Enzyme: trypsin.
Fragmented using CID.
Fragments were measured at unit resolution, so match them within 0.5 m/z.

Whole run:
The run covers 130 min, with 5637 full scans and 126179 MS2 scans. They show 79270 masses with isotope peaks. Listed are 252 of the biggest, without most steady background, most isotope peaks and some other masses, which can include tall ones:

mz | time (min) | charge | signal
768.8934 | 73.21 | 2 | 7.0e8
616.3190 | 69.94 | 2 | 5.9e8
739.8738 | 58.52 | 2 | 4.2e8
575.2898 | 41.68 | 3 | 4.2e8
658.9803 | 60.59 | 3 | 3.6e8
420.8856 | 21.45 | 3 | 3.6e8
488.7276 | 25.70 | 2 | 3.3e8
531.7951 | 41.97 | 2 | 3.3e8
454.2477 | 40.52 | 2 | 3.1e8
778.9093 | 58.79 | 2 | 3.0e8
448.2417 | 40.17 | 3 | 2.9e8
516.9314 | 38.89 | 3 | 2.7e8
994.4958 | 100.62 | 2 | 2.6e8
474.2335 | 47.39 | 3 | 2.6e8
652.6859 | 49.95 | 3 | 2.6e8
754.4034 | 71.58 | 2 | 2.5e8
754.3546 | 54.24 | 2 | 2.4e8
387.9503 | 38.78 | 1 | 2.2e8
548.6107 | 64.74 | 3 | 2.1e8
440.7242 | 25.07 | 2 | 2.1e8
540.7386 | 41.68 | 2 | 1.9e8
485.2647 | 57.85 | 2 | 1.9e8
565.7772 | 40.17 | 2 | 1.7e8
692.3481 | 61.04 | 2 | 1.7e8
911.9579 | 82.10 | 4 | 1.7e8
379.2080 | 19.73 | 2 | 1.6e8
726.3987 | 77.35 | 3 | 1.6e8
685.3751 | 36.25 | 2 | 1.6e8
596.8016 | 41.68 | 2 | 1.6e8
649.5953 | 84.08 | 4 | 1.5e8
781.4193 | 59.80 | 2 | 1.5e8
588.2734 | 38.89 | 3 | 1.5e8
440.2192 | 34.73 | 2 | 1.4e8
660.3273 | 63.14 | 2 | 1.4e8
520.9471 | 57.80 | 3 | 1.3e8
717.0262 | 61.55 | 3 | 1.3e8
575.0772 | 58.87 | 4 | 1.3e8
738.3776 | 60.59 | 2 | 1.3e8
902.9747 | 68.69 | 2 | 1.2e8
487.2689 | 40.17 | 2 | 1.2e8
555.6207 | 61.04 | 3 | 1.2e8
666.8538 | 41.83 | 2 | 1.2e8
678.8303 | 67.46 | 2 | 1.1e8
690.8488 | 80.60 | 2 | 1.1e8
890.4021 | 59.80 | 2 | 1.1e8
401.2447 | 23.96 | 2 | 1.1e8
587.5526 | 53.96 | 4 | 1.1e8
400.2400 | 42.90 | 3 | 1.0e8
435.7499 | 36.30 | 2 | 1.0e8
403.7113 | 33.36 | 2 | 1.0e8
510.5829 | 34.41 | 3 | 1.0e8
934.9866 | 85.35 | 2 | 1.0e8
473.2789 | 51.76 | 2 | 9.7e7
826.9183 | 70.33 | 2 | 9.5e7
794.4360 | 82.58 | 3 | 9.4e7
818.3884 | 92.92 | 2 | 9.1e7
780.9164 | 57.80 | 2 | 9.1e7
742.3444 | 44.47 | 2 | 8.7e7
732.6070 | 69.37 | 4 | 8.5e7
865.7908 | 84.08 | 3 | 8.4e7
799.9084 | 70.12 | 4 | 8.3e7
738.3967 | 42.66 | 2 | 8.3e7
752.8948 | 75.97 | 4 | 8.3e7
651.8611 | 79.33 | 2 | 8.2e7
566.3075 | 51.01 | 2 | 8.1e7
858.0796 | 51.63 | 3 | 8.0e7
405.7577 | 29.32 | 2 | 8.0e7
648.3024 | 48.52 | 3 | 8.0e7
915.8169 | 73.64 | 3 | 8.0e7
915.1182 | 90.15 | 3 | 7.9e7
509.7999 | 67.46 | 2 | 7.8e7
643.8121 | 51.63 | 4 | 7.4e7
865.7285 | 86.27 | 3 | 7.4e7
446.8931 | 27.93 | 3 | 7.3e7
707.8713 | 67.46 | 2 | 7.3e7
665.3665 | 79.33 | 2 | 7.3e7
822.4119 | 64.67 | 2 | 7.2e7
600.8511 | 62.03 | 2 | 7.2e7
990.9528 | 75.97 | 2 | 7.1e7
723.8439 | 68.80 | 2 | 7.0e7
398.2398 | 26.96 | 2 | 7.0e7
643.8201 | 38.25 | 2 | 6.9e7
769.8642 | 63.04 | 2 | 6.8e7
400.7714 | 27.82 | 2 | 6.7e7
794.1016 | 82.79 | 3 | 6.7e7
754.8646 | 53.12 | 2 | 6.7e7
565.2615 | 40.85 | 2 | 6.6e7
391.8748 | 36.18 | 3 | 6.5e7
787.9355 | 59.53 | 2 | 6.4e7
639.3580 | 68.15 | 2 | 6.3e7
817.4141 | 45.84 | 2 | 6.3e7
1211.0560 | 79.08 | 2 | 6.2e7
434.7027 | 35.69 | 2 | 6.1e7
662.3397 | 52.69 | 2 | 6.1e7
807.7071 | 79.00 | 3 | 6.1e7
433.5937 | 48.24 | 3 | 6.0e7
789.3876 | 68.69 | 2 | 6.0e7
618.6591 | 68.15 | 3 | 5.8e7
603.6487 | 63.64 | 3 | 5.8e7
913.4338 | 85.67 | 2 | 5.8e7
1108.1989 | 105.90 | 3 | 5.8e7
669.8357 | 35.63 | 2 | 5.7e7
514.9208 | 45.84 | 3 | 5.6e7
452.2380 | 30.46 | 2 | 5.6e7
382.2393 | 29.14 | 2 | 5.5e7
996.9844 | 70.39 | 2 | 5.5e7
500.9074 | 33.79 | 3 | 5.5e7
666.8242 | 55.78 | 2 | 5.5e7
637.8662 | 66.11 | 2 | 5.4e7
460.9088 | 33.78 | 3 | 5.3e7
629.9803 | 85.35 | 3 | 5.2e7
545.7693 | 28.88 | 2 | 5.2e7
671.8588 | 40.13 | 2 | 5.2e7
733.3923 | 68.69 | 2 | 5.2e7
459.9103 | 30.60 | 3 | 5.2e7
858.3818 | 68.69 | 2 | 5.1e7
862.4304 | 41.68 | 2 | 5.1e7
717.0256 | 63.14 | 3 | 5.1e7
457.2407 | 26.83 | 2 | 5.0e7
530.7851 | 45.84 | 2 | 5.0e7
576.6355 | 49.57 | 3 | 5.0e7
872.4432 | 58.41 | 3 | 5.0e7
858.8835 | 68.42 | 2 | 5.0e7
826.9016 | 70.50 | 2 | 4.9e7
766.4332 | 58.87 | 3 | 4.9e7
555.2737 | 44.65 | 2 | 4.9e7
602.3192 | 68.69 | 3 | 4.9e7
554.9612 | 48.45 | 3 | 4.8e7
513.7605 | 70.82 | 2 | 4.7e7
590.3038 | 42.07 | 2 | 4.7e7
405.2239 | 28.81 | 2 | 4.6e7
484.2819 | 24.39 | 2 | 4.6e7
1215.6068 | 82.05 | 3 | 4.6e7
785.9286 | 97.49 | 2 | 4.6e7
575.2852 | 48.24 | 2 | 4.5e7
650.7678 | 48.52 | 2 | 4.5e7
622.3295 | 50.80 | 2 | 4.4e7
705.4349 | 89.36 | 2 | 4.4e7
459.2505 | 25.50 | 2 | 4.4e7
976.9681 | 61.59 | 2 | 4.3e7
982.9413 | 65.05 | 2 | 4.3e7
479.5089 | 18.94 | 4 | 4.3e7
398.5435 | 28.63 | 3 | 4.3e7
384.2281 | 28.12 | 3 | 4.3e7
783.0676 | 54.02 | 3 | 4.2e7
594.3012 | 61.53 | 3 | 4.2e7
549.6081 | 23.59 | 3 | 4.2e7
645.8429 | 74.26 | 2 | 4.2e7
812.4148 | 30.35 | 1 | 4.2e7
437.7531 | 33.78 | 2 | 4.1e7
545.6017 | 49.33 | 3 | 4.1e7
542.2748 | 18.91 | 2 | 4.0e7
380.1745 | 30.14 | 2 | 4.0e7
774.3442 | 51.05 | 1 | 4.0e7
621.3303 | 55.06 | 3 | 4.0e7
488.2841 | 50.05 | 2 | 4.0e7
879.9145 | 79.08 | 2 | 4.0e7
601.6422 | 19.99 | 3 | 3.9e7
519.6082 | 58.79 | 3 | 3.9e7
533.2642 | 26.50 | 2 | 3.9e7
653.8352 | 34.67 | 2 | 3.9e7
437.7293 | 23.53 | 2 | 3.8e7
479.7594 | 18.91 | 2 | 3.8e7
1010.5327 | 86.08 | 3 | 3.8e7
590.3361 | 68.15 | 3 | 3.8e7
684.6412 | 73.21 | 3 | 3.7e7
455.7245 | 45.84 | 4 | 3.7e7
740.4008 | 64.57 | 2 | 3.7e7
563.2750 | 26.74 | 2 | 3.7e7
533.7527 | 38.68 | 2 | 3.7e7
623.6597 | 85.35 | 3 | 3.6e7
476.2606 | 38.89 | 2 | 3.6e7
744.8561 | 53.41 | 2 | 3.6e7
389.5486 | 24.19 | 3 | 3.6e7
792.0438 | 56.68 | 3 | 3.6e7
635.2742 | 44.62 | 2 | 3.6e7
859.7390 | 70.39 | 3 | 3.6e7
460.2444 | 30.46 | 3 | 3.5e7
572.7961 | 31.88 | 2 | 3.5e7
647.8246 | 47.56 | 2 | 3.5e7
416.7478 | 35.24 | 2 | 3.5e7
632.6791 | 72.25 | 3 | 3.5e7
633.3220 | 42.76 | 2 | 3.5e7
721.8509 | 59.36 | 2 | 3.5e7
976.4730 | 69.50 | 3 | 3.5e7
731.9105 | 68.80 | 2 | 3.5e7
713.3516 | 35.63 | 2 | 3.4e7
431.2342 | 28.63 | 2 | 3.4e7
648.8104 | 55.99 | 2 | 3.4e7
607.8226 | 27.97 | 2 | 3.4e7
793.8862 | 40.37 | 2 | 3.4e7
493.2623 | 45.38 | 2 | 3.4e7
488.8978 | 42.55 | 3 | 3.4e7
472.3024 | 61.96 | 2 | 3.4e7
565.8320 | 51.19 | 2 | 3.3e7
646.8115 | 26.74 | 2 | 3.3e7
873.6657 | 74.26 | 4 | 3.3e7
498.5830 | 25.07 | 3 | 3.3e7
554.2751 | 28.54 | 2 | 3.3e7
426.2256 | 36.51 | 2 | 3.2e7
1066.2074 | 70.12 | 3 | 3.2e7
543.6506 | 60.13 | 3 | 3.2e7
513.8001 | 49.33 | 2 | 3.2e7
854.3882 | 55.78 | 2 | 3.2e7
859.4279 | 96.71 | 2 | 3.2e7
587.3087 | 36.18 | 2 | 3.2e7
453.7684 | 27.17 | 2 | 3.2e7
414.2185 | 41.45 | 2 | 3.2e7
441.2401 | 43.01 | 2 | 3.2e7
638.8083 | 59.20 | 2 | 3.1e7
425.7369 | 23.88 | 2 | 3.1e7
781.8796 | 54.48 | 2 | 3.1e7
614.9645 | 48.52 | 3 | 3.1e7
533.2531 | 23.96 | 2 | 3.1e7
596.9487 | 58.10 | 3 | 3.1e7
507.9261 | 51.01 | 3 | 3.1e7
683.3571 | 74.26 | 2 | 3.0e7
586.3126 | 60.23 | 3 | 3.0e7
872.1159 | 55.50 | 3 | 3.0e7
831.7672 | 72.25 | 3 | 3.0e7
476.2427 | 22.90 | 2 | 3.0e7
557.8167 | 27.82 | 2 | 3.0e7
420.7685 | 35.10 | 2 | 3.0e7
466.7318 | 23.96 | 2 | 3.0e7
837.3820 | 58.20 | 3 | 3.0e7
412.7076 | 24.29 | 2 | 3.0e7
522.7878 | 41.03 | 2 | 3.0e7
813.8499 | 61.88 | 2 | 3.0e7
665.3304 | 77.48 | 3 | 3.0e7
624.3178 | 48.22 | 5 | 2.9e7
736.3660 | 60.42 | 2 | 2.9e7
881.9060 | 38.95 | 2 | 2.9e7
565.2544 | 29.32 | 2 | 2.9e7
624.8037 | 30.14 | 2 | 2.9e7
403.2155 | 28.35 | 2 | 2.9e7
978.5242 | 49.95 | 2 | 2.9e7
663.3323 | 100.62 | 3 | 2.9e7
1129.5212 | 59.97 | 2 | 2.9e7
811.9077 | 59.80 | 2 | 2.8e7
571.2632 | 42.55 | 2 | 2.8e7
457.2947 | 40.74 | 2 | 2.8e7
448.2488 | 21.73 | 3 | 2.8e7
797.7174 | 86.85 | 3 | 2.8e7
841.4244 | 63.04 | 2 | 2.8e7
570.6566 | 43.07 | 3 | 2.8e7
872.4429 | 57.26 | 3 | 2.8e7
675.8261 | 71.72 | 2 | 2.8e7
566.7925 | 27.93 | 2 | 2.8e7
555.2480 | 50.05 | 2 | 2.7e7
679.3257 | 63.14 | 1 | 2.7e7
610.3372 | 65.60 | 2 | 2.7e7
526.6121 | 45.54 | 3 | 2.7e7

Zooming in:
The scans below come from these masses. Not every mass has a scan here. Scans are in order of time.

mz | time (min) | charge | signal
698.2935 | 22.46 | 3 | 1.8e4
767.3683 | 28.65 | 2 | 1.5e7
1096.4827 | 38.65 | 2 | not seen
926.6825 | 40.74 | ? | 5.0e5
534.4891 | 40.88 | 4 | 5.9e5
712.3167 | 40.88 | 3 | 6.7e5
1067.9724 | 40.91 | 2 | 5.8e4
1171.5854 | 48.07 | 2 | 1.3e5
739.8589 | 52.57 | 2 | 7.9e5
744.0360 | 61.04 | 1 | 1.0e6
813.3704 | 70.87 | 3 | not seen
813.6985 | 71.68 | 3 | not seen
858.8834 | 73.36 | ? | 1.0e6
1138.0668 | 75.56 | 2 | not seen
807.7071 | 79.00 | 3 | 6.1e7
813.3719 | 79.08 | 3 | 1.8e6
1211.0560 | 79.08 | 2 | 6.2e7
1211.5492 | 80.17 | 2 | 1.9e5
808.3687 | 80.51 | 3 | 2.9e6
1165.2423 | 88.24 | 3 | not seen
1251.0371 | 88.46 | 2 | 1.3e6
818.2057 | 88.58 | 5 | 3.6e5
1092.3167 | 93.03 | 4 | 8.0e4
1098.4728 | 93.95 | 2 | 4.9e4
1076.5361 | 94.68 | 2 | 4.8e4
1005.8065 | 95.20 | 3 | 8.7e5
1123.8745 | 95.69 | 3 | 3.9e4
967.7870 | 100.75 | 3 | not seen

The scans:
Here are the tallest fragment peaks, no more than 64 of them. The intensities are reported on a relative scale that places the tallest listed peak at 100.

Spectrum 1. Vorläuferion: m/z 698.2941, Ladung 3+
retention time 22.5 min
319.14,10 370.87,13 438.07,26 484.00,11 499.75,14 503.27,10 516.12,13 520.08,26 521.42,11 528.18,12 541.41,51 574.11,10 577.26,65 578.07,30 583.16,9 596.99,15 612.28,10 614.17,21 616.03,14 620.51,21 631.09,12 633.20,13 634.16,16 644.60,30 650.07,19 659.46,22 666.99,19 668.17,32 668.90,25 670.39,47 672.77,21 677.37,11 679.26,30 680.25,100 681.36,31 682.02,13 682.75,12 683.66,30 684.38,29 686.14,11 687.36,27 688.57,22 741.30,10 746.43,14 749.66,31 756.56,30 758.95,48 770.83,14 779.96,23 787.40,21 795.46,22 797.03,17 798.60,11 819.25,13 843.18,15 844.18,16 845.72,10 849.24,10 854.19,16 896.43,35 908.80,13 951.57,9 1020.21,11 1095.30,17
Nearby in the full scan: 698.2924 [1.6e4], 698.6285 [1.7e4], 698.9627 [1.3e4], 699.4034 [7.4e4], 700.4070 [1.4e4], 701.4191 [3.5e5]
Potential peptides:
* GSR[Deamidated]GGSGGSYGGGGSGGGYGGGSGSR (prob. 40%)
* anything else (prob. 60%)
Fragment assignments: 319.14 y3 | 577.26 y7 | 370.87 y8++ | 854.19 y10 | 528.18 y13++ | 896.43 y23++ | 503.27 b6 | 1095.30 b14 | 620.51 b16++ | 677.37 b18++ | 758.95 b19++ | 520.08 y6 or b13++ | 578.07 y7 iso1

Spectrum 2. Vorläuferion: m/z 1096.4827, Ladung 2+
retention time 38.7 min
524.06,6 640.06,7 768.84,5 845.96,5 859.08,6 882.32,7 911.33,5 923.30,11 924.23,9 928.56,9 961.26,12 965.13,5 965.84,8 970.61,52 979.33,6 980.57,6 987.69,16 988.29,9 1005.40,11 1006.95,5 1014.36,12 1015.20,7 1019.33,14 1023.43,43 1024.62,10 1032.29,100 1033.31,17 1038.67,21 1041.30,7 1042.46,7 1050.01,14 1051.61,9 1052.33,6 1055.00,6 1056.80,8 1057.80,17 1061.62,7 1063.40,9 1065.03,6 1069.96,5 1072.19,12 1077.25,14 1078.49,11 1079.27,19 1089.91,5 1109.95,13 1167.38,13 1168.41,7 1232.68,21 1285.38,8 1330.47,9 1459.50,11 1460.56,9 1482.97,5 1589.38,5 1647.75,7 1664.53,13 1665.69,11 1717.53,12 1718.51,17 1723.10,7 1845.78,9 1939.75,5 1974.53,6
Potential peptides:
* HDC[Carbamidomethyl]DLLREQYEEEQEAK (prob. 99%)
Fragment assignments: 1664.53 y13 | 1939.75 y15 | 970.61 y15++ | 1167.38 b9 | 1330.47 b10 | 1459.50 b11 | 1717.53 b13 | 1845.78 b14 | 923.30 b14++ | 1974.53 b15 | 987.69 b15++ | 1023.43 b16++ | 1647.75 y13-NH3 | 961.26 y15-H2O++ | 882.32 a7 | 1168.41 b9 iso1 | 1460.56 b11 iso1 | 1665.69 y13 iso1

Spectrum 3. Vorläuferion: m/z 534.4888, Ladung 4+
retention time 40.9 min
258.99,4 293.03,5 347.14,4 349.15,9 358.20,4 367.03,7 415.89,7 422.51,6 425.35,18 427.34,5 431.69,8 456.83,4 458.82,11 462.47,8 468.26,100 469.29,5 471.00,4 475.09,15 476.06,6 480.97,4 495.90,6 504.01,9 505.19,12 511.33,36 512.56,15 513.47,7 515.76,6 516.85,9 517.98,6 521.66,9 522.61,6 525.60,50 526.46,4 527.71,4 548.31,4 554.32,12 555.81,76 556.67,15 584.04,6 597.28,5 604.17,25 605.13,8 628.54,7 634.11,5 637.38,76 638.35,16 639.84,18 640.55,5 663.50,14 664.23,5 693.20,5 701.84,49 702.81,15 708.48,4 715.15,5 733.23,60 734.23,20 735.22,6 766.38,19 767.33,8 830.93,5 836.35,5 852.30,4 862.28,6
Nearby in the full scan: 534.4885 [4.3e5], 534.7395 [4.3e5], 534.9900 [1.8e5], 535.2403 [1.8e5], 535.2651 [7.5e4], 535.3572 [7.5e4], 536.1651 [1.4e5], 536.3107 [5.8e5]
Potential peptides:
* HDCDLLREQYEEEQEAK (prob. 99%)
Fragment assignments: 347.14 y3 | 475.09 y4 | 604.17 y5 | 733.23 y6 | 862.28 y7 | 431.69 y7++ | 471.00 b4 | 584.04 b5 | 349.15 b6++ | 637.38 b10++ | 425.35 b10+++ | 701.84 b11++ | 468.26 b11+++ | 766.38 b12++ | 511.33 b12+++ | 830.93 b13++ | 554.32 b13+++ | 555.81 b9++ or y13+++ | 476.06 y4 iso1 | 605.13 y5 iso1 | 734.23 y6 iso1

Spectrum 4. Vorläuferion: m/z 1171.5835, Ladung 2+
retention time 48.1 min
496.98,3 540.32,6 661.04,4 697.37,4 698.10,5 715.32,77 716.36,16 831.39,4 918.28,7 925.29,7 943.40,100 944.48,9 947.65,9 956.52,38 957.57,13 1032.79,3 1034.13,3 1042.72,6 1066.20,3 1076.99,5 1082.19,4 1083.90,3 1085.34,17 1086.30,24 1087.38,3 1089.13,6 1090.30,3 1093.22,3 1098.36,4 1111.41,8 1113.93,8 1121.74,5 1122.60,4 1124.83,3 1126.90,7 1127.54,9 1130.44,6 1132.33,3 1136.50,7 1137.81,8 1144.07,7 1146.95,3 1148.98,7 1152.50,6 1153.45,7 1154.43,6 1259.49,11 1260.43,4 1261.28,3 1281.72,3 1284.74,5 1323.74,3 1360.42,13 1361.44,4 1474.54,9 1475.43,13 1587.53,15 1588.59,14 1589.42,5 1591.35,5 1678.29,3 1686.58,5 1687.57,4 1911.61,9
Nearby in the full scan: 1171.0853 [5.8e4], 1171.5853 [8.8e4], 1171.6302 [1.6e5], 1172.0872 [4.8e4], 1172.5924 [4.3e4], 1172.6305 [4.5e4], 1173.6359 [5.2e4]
Potential peptides:
* LGSTAPQVLNTSSPAQQAENEAK with an M+1 precursor (prob. 75%)
* anything else (prob. 25%)
Fragment assignments: 661.04 y6 | 1085.34 y10 | 1259.49 y12 | 1360.42 y13 | 1474.54 y14 | 1587.53 y15 | 1686.58 y16 | 1911.61 y18 | 956.52 y18++ | 1086.30 y21++ | 1152.50 b12-NH3 | 1260.43 y12 iso1 | 1361.44 y13 iso1 | 1588.59 y15 iso1 | 1687.57 y16 iso1

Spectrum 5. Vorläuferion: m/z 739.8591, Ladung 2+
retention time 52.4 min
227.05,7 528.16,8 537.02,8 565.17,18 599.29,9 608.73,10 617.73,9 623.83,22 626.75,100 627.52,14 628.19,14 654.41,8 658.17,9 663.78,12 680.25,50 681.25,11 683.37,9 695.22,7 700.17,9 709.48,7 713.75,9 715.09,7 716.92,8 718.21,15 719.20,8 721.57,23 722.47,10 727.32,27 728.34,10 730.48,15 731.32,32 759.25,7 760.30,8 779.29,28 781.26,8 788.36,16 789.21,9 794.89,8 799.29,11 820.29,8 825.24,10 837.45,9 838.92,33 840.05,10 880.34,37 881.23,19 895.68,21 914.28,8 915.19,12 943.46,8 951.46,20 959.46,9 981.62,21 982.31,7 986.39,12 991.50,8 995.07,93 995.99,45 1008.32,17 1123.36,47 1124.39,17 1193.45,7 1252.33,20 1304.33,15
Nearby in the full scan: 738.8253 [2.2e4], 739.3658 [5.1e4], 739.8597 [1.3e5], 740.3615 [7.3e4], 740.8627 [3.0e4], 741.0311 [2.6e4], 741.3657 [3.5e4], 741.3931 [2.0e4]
Potential peptides:
* LLEN[Deamidated]GATVDFQDR (prob. 99%)
Fragment assignments: 565.17 y4 | 680.25 y5 | 779.29 y6 | 880.34 y7 | 951.46 y8 | 1008.32 y9 | 1123.36 y10 | 1252.33 y11 | 626.75 y11++ | 227.05 b2 | 528.16 b5 | 599.29 b6 | 700.17 b7 | 799.29 b8 | 914.28 b9 | 1304.33 b12 | 781.26 b8-H2O | 683.37 y12++ or b7-NH3 | 681.25 y5 iso1 | 881.23 y7 iso1 | 1124.39 y10 iso1

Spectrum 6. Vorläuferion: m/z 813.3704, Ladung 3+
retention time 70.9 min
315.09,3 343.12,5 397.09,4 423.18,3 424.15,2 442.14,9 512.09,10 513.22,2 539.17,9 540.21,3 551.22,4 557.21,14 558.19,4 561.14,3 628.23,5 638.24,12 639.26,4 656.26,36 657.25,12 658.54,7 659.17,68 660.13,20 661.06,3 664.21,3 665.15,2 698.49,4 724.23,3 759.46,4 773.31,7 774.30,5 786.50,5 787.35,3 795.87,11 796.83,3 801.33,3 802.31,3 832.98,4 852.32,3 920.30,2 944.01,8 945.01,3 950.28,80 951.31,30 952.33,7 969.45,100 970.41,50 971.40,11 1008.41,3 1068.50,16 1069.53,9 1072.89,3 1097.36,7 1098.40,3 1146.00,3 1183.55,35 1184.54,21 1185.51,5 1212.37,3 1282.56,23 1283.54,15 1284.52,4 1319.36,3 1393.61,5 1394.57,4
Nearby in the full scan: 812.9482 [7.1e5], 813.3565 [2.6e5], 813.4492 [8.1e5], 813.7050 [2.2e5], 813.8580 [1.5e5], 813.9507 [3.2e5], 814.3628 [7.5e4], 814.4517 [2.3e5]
Potential peptides:
* AGAEGSSNVFSM[Oxidation]FDQTQIQEFK with an M+1 precursor (prob. 75%)
* anything else (prob. 25%)
Fragment assignments: 423.18 y3 | 551.22 y4 | 759.46 y12++ | 832.98 y13++ | 1183.55 y21++ | 773.31 b9 | 920.30 b10 | 944.01 b18++ | 656.26 b8-H2O

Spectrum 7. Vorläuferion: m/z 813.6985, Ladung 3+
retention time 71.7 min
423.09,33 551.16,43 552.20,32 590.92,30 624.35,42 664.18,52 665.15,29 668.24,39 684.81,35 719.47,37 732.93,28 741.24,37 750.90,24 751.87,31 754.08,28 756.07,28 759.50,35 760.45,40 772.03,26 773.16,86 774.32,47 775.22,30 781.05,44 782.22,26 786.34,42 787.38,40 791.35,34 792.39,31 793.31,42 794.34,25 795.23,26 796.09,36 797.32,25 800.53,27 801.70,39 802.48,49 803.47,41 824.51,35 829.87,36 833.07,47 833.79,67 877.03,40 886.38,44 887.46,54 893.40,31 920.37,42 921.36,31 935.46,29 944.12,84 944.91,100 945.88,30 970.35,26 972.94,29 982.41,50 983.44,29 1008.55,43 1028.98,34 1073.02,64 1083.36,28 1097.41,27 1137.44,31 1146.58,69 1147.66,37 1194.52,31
Potential peptides:
* AGAEGSSN[Deamidated]VFSM[Oxidation]FDQTQIQEFK with an M+1 precursor (prob. 75%)
* anything else (prob. 25%)
Fragment assignments: 423.09 y3 | 551.16 y4 | 664.18 y5 | 893.40 y7 | 759.50 y12++ | 833.07 y13++ | 773.16 b15++ | 1073.02 b20++ | 1146.58 b21++ | 935.46 b18-H2O++ | 1008.55 b19++ or b11 | 665.15 y5 iso1

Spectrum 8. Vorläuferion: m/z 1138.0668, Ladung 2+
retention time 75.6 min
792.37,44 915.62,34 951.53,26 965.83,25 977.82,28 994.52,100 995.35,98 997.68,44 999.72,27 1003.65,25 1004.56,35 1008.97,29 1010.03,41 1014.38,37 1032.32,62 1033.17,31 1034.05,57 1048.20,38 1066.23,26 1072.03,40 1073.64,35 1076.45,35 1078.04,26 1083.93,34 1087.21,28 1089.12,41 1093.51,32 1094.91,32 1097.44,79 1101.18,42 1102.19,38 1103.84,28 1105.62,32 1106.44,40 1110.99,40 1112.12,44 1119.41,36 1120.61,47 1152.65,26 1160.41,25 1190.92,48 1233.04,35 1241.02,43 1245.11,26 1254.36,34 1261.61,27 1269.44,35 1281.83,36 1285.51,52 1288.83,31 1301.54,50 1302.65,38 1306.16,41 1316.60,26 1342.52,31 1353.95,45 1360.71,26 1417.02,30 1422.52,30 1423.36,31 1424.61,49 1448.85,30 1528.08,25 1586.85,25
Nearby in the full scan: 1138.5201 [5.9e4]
Potential peptides:
* SLETEEGDLGVLEVDTGIAEAK (prob. 60%)
* anything else (prob. 40%)
Fragment assignments: 1301.54 y13 | 1003.65 a10 | 1586.85 y16 or b15 | 1302.65 y13 iso1

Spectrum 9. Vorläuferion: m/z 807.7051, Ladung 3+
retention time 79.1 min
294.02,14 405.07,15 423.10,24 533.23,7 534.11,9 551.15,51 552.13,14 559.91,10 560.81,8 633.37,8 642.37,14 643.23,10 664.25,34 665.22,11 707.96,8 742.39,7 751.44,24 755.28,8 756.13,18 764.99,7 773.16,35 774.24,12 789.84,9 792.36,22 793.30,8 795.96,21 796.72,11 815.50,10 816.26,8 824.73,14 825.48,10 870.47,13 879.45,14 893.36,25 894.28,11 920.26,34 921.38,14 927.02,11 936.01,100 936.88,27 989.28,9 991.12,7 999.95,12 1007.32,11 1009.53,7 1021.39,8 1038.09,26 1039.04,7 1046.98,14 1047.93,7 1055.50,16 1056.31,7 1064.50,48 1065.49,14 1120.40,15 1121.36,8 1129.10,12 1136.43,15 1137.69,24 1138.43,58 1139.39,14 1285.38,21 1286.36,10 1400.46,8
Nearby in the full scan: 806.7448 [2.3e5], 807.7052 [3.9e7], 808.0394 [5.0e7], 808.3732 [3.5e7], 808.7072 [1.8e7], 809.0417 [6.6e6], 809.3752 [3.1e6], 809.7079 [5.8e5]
Potential peptides:
* AGAEGSSNVFSMFDQTQIQEFK (prob. 99%)
Fragment assignments: 294.02 y2 | 423.10 y3 | 551.15 y4 | 664.25 y5 | 792.36 y6 | 893.36 y7 | 1021.39 y8 | 1136.43 y9 | 642.37 y10++ | 707.96 y11++ | 751.44 y12++ | 824.73 y13++ | 1046.98 y18++ | 773.16 b9 | 920.26 b10 | 1007.32 b11 | 1285.38 b13 | 1400.46 b14 | 764.99 b15++ | 815.50 b16++ | 879.45 b17++ | 936.01 b18++ | 999.95 b19++ | 1064.50 b20++ | 405.07 y3-H2O | 533.23 y4-H2O | 534.11 y4-NH3 | 742.39 y12-H2O++ | 1009.53 y17-H2O++ | 755.28 b9-H2O | 989.28 b11-H2O | 1120.40 b12-H2O | 870.47 b17-H2O++ | 927.02 b18-H2O++ | 991.12 b19-H2O++ | 1055.50 b20-H2O++ | 1129.10 b21-H2O++ | 1138.43 b12 or b21++ | 552.13 y4 iso1 | 665.22 y5 iso1 | 774.24 b9 iso1 | 793.30 y6 iso1 | 894.28 y7 iso1 | 921.38 b10 iso1 | 1121.36 b12-H2O iso1 | 1286.36 b13 iso1

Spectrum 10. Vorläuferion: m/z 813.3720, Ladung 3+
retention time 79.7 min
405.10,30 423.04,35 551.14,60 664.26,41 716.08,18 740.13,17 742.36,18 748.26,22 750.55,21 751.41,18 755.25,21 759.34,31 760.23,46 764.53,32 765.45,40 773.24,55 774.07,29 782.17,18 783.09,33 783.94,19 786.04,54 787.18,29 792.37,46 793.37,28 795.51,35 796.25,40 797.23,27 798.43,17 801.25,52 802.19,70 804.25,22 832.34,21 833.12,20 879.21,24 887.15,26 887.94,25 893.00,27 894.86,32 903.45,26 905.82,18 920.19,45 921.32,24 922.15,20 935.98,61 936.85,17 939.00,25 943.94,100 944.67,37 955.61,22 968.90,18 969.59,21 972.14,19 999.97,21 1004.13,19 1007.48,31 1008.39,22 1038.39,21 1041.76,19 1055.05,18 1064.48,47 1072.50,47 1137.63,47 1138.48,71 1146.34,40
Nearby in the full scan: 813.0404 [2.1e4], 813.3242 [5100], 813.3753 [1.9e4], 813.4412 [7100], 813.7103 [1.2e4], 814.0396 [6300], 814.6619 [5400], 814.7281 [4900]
Potential peptides:
* AGAEGSSNVFSM[Oxidation]FDQTQIQEFK with an M+1 precursor (prob. 90%)
Fragment assignments: 423.04 y3 | 551.14 y4 | 664.26 y5 | 792.37 y6 | 759.34 y12++ | 1055.05 y18++ | 773.24 b9 | 920.19 b10 | 943.94 b18++ | 1072.50 b20++ | 1146.34 b21++ | 405.10 y3-H2O | 755.25 b9-H2O | 774.07 b9 iso1 | 793.37 y6 iso1 | 921.32 b10 iso1

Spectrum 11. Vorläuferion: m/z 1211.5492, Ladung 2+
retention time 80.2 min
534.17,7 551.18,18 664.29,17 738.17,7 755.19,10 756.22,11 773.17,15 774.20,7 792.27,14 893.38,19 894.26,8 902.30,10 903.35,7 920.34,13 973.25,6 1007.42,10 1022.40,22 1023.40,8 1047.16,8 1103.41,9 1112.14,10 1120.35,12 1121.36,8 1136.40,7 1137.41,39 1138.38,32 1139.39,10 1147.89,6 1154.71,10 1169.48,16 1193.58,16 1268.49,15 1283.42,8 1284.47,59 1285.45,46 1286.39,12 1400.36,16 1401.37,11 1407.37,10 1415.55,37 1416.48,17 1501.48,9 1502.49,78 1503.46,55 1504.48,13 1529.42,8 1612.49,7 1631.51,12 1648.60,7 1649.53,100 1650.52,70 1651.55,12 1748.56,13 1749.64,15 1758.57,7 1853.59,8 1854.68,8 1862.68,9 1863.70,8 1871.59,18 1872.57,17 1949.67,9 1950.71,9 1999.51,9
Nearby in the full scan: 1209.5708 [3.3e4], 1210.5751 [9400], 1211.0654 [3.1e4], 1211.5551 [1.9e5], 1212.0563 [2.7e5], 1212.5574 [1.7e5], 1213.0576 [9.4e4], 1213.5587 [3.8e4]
Compared with scan 9, this peptide measures about 0.99 Da heavier. Recurring here: that scan's b10, b11, b14, y4, y5, y6, y7 and y18++.
Potential peptides:
* AGAEGSSNVFSMFDQ[Deamidated]TQIQEFK (prob. 98%)
Fragment assignments: 551.18 y4 | 664.29 y5 | 792.27 y6 | 893.38 y7 | 1022.40 y8 | 1137.41 y9 | 1284.47 y10 | 1415.55 y11 | 1502.49 y12 | 1649.53 y13 | 1748.56 y14 | 1862.68 y15 | 1949.67 y16 | 1047.16 y18++ | 1112.14 y19++ | 1147.89 y20++ | 773.17 b9 | 920.34 b10 | 1007.42 b11 | 1400.36 b14 | 1529.42 b15 | 1758.57 b17 | 1871.59 b18 | 534.17 y4-NH3 | 755.19 b9-H2O | 756.22 b9-NH3 | 902.30 b10-H2O | 1120.35 b12-H2O | 1268.49 b13-NH3 | 1612.49 b16-H2O | 1853.59 b18-H2O | 1501.48 a15 | 894.26 y7 iso1 | 1023.40 y8 iso1 | 1401.37 b14 iso1 | 1416.48 y11 iso1 | 1503.46 y12 iso1 | 1650.52 y13 iso1 | 1749.64 y14 iso1 | 1863.70 y15 iso1 | 1872.57 b18 iso1 | 1950.71 y16 iso1

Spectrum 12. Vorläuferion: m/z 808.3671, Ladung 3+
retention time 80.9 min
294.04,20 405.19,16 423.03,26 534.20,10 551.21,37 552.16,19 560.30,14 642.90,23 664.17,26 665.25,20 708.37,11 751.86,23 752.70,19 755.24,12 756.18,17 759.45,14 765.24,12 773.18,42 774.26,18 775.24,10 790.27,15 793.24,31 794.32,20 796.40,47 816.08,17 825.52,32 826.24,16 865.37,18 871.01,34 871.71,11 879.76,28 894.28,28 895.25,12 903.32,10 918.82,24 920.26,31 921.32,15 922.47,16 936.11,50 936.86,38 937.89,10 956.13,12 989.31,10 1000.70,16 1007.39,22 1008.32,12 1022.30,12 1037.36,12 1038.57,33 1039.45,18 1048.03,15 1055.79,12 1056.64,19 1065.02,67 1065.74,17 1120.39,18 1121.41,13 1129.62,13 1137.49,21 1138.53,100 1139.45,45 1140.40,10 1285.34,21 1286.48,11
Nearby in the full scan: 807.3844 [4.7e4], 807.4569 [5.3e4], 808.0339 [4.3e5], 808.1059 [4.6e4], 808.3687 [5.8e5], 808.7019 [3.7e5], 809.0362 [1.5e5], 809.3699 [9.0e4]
Potential peptides:
* AGAEGSSNVFSMFDQTQ[Deamidated]IQEFK with an M+1 precursor (prob. 50%)
* AGAEGSSNVFSMFDQ[Deamidated]TQIQEFK with an M+1 precursor (prob. 35%)
* anything else (prob. 15%)
Fragment assignments for the leading candidate: 294.04 y2 | 423.03 y3 | 551.21 y4 | 664.17 y5 | 793.24 y6 | 894.28 y7 | 1022.30 y8 | 1137.49 y9 | 708.37 y11++ | 751.86 y12++ | 825.52 y13++ | 773.18 b9 | 920.26 b10 | 1007.39 b11 | 1285.34 b13 | 879.76 b17++ | 936.11 b18++ | 1065.02 b20++ | 1138.53 b21++ | 989.31 b11-H2O | 871.01 b17-H2O++ | 1055.79 b20-H2O++ | 642.90 y10++ or b13++ | 1120.39 y9-NH3 or b12-H2O | 774.26 b9 iso1 | 794.32 y6 iso1 | 895.25 y7 iso1 | 921.32 b10 iso1 | 1008.32 b11 iso1 | 1286.48 b13 iso1

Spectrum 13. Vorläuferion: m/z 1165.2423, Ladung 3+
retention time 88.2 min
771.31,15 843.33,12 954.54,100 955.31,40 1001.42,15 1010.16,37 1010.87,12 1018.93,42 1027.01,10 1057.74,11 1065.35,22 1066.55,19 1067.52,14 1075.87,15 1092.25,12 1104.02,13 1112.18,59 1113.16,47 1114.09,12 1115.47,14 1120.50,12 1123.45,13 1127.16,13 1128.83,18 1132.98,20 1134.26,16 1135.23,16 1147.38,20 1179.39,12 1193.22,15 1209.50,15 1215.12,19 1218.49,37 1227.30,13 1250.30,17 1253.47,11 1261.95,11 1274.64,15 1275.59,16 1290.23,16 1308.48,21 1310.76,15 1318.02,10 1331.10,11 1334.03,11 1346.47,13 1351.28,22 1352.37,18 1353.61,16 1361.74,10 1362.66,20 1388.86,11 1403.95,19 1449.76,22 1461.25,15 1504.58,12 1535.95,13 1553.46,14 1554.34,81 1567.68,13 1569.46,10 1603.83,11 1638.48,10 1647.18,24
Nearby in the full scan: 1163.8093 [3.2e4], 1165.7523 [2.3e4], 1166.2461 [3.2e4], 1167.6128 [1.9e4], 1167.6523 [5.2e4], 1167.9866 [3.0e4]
Potential peptides: unknown

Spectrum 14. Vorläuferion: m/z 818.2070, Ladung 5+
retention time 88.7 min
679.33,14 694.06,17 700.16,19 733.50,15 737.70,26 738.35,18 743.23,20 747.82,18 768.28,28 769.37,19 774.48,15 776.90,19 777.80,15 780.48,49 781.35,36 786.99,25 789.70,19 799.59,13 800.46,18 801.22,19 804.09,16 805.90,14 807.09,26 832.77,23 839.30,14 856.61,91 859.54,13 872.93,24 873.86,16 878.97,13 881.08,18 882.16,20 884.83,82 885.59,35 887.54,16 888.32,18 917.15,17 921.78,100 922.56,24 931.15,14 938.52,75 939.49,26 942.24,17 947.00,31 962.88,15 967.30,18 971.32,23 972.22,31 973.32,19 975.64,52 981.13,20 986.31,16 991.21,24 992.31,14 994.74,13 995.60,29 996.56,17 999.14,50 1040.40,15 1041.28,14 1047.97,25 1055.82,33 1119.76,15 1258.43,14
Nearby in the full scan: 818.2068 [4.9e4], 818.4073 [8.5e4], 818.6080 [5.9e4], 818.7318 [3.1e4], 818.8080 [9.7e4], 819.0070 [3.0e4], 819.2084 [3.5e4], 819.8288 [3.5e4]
Potential peptides:
* GMNTFLFRPHC[Carbamidomethyl]GEAGALTHLMTAFMIADDISHGLNLK (prob. 90%)
Fragment assignments: 768.28 y7 | 995.60 y18++ | 774.48 b13++ | 981.13 b18++

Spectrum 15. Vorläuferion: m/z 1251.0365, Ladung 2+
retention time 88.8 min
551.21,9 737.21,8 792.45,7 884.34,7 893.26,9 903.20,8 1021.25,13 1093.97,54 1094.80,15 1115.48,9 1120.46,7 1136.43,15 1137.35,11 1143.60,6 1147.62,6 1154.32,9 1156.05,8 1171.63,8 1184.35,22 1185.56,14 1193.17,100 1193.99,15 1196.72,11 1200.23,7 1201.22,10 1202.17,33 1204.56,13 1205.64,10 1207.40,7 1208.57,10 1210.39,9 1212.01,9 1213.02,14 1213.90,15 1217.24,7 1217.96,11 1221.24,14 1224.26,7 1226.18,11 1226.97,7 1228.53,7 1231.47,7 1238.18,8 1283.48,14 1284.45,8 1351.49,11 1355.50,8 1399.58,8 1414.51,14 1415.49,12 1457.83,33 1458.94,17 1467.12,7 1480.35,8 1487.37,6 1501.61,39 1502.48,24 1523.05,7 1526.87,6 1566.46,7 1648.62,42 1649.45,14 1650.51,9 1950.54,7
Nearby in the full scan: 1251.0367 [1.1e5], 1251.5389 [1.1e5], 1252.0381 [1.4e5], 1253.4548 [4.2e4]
Potential peptides:
* AGAEGS[Phospho]SNVFSMFDQTQIQEFK (prob. 45%)
* AGAEGSS[Phospho]NVFSMFDQTQIQEFK (prob. 40%)
* anything else (prob. 15%)
Fragment assignments for the leading candidate: 551.21 y4 | 792.45 y6 | 893.26 y7 | 1136.43 y9 | 1283.48 y10 | 1414.51 y11 | 1501.61 y12 | 1648.62 y13 | 1480.35 b14 | 1950.54 b18 | 737.21 b8-NH3 | 1120.46 b12-H3PO4 | 1200.23 b12-H2O | 1201.22 b12-NH3 | 1202.17 precursor-H3PO4++ | 1137.35 y9 iso1 | 1284.45 y10 iso1 | 1415.49 y11 iso1 | 1502.48 y12 iso1 | 1649.45 y13 iso1

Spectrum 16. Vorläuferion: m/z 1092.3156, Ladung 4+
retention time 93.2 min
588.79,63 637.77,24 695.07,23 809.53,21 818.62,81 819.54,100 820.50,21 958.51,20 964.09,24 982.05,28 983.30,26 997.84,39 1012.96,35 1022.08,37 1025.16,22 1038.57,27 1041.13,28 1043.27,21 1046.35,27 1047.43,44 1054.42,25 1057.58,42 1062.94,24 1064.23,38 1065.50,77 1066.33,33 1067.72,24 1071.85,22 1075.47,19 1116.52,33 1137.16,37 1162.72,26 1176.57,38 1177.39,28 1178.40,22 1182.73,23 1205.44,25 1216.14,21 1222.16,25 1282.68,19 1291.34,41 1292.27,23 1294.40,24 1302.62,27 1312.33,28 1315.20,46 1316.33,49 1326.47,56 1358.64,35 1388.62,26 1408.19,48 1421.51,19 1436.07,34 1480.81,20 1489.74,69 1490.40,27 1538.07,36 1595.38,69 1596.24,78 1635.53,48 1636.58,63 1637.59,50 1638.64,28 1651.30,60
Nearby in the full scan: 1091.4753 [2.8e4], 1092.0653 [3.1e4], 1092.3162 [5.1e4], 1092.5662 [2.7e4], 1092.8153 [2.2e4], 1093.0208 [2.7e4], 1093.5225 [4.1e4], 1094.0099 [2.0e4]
Potential peptides:
* HQQQSMLLVPMDSPGITVIRPLSVFGLEDPPGGFAEVQFK with an M+1 precursor (prob. 75%)
* anything else (prob. 25%)
Fragment assignments: 1176.57 y11 | 588.79 y11++ | 1291.34 y12 | 1067.72 y20++ | 1302.62 y24++ | 1358.64 y25++ | 1436.07 y27++ | 1651.30 y31++ | 1065.50 b9 | 982.05 b18++ | 1038.57 b19++ | 1116.52 b20++ | 1388.62 b25++ | 1538.07 b28++ | 1595.38 b29++ | 1047.43 b9-H2O | 1315.20 b24++ or b37+++ | 1066.33 b9 iso1 | 1177.39 y11 iso1 | 1292.27 y12 iso1

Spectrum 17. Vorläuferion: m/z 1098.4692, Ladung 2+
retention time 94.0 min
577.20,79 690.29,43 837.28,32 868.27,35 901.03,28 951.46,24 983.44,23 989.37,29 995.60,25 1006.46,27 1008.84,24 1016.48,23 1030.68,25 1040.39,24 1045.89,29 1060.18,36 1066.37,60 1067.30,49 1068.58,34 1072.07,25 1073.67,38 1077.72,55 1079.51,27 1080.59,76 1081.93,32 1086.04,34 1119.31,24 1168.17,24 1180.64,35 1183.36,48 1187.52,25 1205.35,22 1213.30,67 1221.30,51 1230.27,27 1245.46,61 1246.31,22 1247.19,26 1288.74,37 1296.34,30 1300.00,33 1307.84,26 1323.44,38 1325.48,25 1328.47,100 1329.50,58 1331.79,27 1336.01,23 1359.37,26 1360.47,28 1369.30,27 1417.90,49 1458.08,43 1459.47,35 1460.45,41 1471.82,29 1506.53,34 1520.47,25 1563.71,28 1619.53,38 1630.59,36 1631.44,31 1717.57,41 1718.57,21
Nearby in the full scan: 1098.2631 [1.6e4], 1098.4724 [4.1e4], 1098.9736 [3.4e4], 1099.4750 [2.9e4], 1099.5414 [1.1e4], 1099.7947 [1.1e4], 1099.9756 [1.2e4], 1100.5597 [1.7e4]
Potential peptides:
* YADESGNMDFDNFISCLVR (prob. 99%)
Fragment assignments: 577.20 y5 | 690.29 y6 | 837.28 y7 | 951.46 y8 | 1066.37 y9 | 1213.30 y10 | 1328.47 y11 | 1459.47 y12 | 1630.59 y14 | 1717.57 y15 | 868.27 b8 | 1359.37 b12 | 1506.53 b13 | 1619.53 b14 | 1067.30 y9 iso1 | 1329.50 y11 iso1 | 1360.47 b12 iso1 | 1631.44 y14 iso1 | 1718.57 y15 iso1

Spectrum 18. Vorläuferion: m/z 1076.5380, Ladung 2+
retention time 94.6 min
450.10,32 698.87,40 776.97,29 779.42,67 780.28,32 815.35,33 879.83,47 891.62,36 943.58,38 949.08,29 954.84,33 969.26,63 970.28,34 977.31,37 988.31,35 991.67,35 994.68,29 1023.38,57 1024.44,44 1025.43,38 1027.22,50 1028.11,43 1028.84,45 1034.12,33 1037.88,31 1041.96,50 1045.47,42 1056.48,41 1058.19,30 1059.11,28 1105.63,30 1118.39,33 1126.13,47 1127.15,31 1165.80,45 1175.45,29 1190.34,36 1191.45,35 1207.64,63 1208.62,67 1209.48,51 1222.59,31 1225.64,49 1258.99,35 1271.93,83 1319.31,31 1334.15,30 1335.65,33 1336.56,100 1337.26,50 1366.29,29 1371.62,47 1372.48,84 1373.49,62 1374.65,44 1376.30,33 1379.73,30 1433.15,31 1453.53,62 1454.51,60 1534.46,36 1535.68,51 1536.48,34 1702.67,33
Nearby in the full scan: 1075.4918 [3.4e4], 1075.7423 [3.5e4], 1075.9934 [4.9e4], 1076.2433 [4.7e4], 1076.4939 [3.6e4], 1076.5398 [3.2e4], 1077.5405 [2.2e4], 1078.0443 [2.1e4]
Potential peptides:
* VVWSMVAENLEECIVTTTK (prob. 55%)
* anything else (prob. 45%)
Fragment assignments: 450.10 y4 | 1023.38 y9 | 1379.73 y12 | 1027.22 y18++ | 1702.67 b15 | 1024.44 y9 iso1

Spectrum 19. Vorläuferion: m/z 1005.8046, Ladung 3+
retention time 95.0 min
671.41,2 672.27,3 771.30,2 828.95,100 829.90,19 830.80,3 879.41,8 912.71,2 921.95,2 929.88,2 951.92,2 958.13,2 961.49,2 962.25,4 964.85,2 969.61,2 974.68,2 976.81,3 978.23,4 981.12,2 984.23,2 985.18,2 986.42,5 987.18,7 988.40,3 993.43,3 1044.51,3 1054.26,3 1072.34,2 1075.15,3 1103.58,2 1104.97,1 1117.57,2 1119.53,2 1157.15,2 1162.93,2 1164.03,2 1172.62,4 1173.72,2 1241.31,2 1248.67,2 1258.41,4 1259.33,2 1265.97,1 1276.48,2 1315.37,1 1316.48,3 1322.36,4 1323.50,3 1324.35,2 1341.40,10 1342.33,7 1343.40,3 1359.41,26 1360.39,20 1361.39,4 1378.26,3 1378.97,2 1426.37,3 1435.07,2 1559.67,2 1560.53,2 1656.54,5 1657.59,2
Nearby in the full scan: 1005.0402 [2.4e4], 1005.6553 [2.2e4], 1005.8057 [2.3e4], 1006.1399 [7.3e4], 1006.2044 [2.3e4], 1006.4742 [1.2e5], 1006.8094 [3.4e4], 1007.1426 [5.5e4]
Potential peptides:
* DYWTYHGSFTTPPC[Carbamidomethyl]EEC[Carbamidomethyl]IVWLLLK (prob. 99%)
Fragment assignments: 672.27 y5 | 1044.51 y8 | 1559.67 y12 | 1656.54 y13 | 828.95 y13++ | 879.41 y14++ | 1157.15 b9 | 1258.41 b10 | 1359.41 b11 | 986.42 b16++ | 1172.62 b19++ | 1341.40 b11-H2O | 1259.33 b10 iso1 | 1342.33 b11-H2O iso1 | 1360.39 b11 iso1 | 1657.59 y13 iso1

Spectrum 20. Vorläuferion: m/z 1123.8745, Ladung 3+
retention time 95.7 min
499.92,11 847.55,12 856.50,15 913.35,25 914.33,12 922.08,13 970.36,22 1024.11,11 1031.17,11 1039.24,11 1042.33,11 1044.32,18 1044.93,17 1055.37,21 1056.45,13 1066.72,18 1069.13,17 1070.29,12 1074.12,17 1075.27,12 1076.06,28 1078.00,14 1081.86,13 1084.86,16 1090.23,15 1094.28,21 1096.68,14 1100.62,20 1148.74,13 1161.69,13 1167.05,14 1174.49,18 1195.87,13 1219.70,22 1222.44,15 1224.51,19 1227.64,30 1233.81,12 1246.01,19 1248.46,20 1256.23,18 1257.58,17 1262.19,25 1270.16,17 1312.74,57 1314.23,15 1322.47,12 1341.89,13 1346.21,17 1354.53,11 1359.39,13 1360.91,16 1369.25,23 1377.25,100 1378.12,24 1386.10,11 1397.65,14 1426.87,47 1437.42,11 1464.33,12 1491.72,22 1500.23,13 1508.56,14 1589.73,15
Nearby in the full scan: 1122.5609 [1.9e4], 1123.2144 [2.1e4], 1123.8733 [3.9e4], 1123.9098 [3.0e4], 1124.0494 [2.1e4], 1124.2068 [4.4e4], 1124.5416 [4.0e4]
Potential peptides:
* EMQEVETNLQEVVFDYLHATAYQNTALGR (prob. 90%)
Fragment assignments: 970.36 y17++ | 1084.86 y19++ | 1148.74 y20++ | 1262.19 y22++ | 1312.74 y23++ | 1377.25 y24++ | 1426.87 y25++ | 1491.72 y26++ | 1224.51 b21++ | 1397.65 y13-H2O | 847.55 y15++ or b7

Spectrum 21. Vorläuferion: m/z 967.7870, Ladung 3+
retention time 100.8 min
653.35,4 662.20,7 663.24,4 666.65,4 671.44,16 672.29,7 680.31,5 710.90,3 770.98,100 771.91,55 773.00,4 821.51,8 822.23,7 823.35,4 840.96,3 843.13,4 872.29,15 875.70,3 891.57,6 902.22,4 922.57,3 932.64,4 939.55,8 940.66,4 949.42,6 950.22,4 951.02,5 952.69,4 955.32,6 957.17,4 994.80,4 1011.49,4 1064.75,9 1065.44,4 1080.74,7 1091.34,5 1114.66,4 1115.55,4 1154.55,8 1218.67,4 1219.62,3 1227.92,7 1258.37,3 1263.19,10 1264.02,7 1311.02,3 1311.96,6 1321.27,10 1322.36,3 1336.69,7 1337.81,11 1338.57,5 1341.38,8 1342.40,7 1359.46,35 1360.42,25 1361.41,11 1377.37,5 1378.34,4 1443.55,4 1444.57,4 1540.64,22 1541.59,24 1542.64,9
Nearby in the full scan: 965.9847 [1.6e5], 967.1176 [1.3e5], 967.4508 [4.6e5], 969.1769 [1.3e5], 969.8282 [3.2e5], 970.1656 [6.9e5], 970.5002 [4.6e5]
Potential peptides:
* DYWTYHGSFTTPPCEECIVWLLLK (prob. 40%)
* anything else (prob. 60%)
Fragment assignments: 1258.37 b10 | 1359.46 b11 | 1321.27 b22++ | 671.44 b11-H2O++ | 1360.42 b11 iso1

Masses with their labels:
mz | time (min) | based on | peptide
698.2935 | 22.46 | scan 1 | GSR[Deamidated]GGSGGSYGGGGSGGGYGGGSGSR (only a guess)
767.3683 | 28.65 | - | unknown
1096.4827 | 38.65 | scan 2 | HDC[Carbamidomethyl]DLLREQYEEEQEAK
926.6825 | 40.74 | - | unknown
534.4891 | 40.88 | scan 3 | HDCDLLREQYEEEQEAK
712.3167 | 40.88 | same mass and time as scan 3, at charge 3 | HDCDLLREQYEEEQEAK
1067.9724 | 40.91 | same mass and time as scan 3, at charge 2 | HDCDLLREQYEEEQEAK
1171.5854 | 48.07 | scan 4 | LGSTAPQVLNTSSPAQQAENEAK with an M+1 precursor (uncertain)
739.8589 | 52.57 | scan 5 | LLEN[Deamidated]GATVDFQDR
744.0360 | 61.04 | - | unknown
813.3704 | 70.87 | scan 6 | AGAEGSSNVFSM[Oxidation]FDQTQIQEFK with an M+1 precursor (uncertain)
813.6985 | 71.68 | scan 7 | AGAEGSSN[Deamidated]VFSM[Oxidation]FDQTQIQEFK with an M+1 precursor (uncertain)
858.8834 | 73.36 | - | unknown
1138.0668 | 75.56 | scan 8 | SLETEEGDLGVLEVDTGIAEAK (uncertain)
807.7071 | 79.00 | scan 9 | AGAEGSSNVFSMFDQTQIQEFK
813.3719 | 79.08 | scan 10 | AGAEGSSNVFSM[Oxidation]FDQTQIQEFK with an M+1 precursor
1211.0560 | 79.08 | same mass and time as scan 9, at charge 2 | AGAEGSSNVFSMFDQTQIQEFK
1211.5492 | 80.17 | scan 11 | AGAEGSSNVFSMFDQ[Deamidated]TQIQEFK
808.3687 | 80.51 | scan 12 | AGAEGSSNVFSMFDQTQ[Deamidated]IQEFK with an M+1 precursor (uncertain)
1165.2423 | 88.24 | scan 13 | unknown
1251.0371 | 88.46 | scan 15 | AGAEGS[Phospho]SNVFSMFDQTQIQEFK (only a guess)
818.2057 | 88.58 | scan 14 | GMNTFLFRPHC[Carbamidomethyl]GEAGALTHLMTAFMIADDISHGLNLK
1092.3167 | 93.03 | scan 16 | HQQQSMLLVPMDSPGITVIRPLSVFGLEDPPGGFAEVQFK with an M+1 precursor (uncertain)
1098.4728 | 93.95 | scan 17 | YADESGNMDFDNFISCLVR
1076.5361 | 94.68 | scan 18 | VVWSMVAENLEECIVTTTK (uncertain)
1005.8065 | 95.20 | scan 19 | DYWTYHGSFTTPPC[Carbamidomethyl]EEC[Carbamidomethyl]IVWLLLK
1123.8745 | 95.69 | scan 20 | EMQEVETNLQEVVFDYLHATAYQNTALGR
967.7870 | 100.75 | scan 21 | DYWTYHGSFTTPPCEECIVWLLLK (only a guess)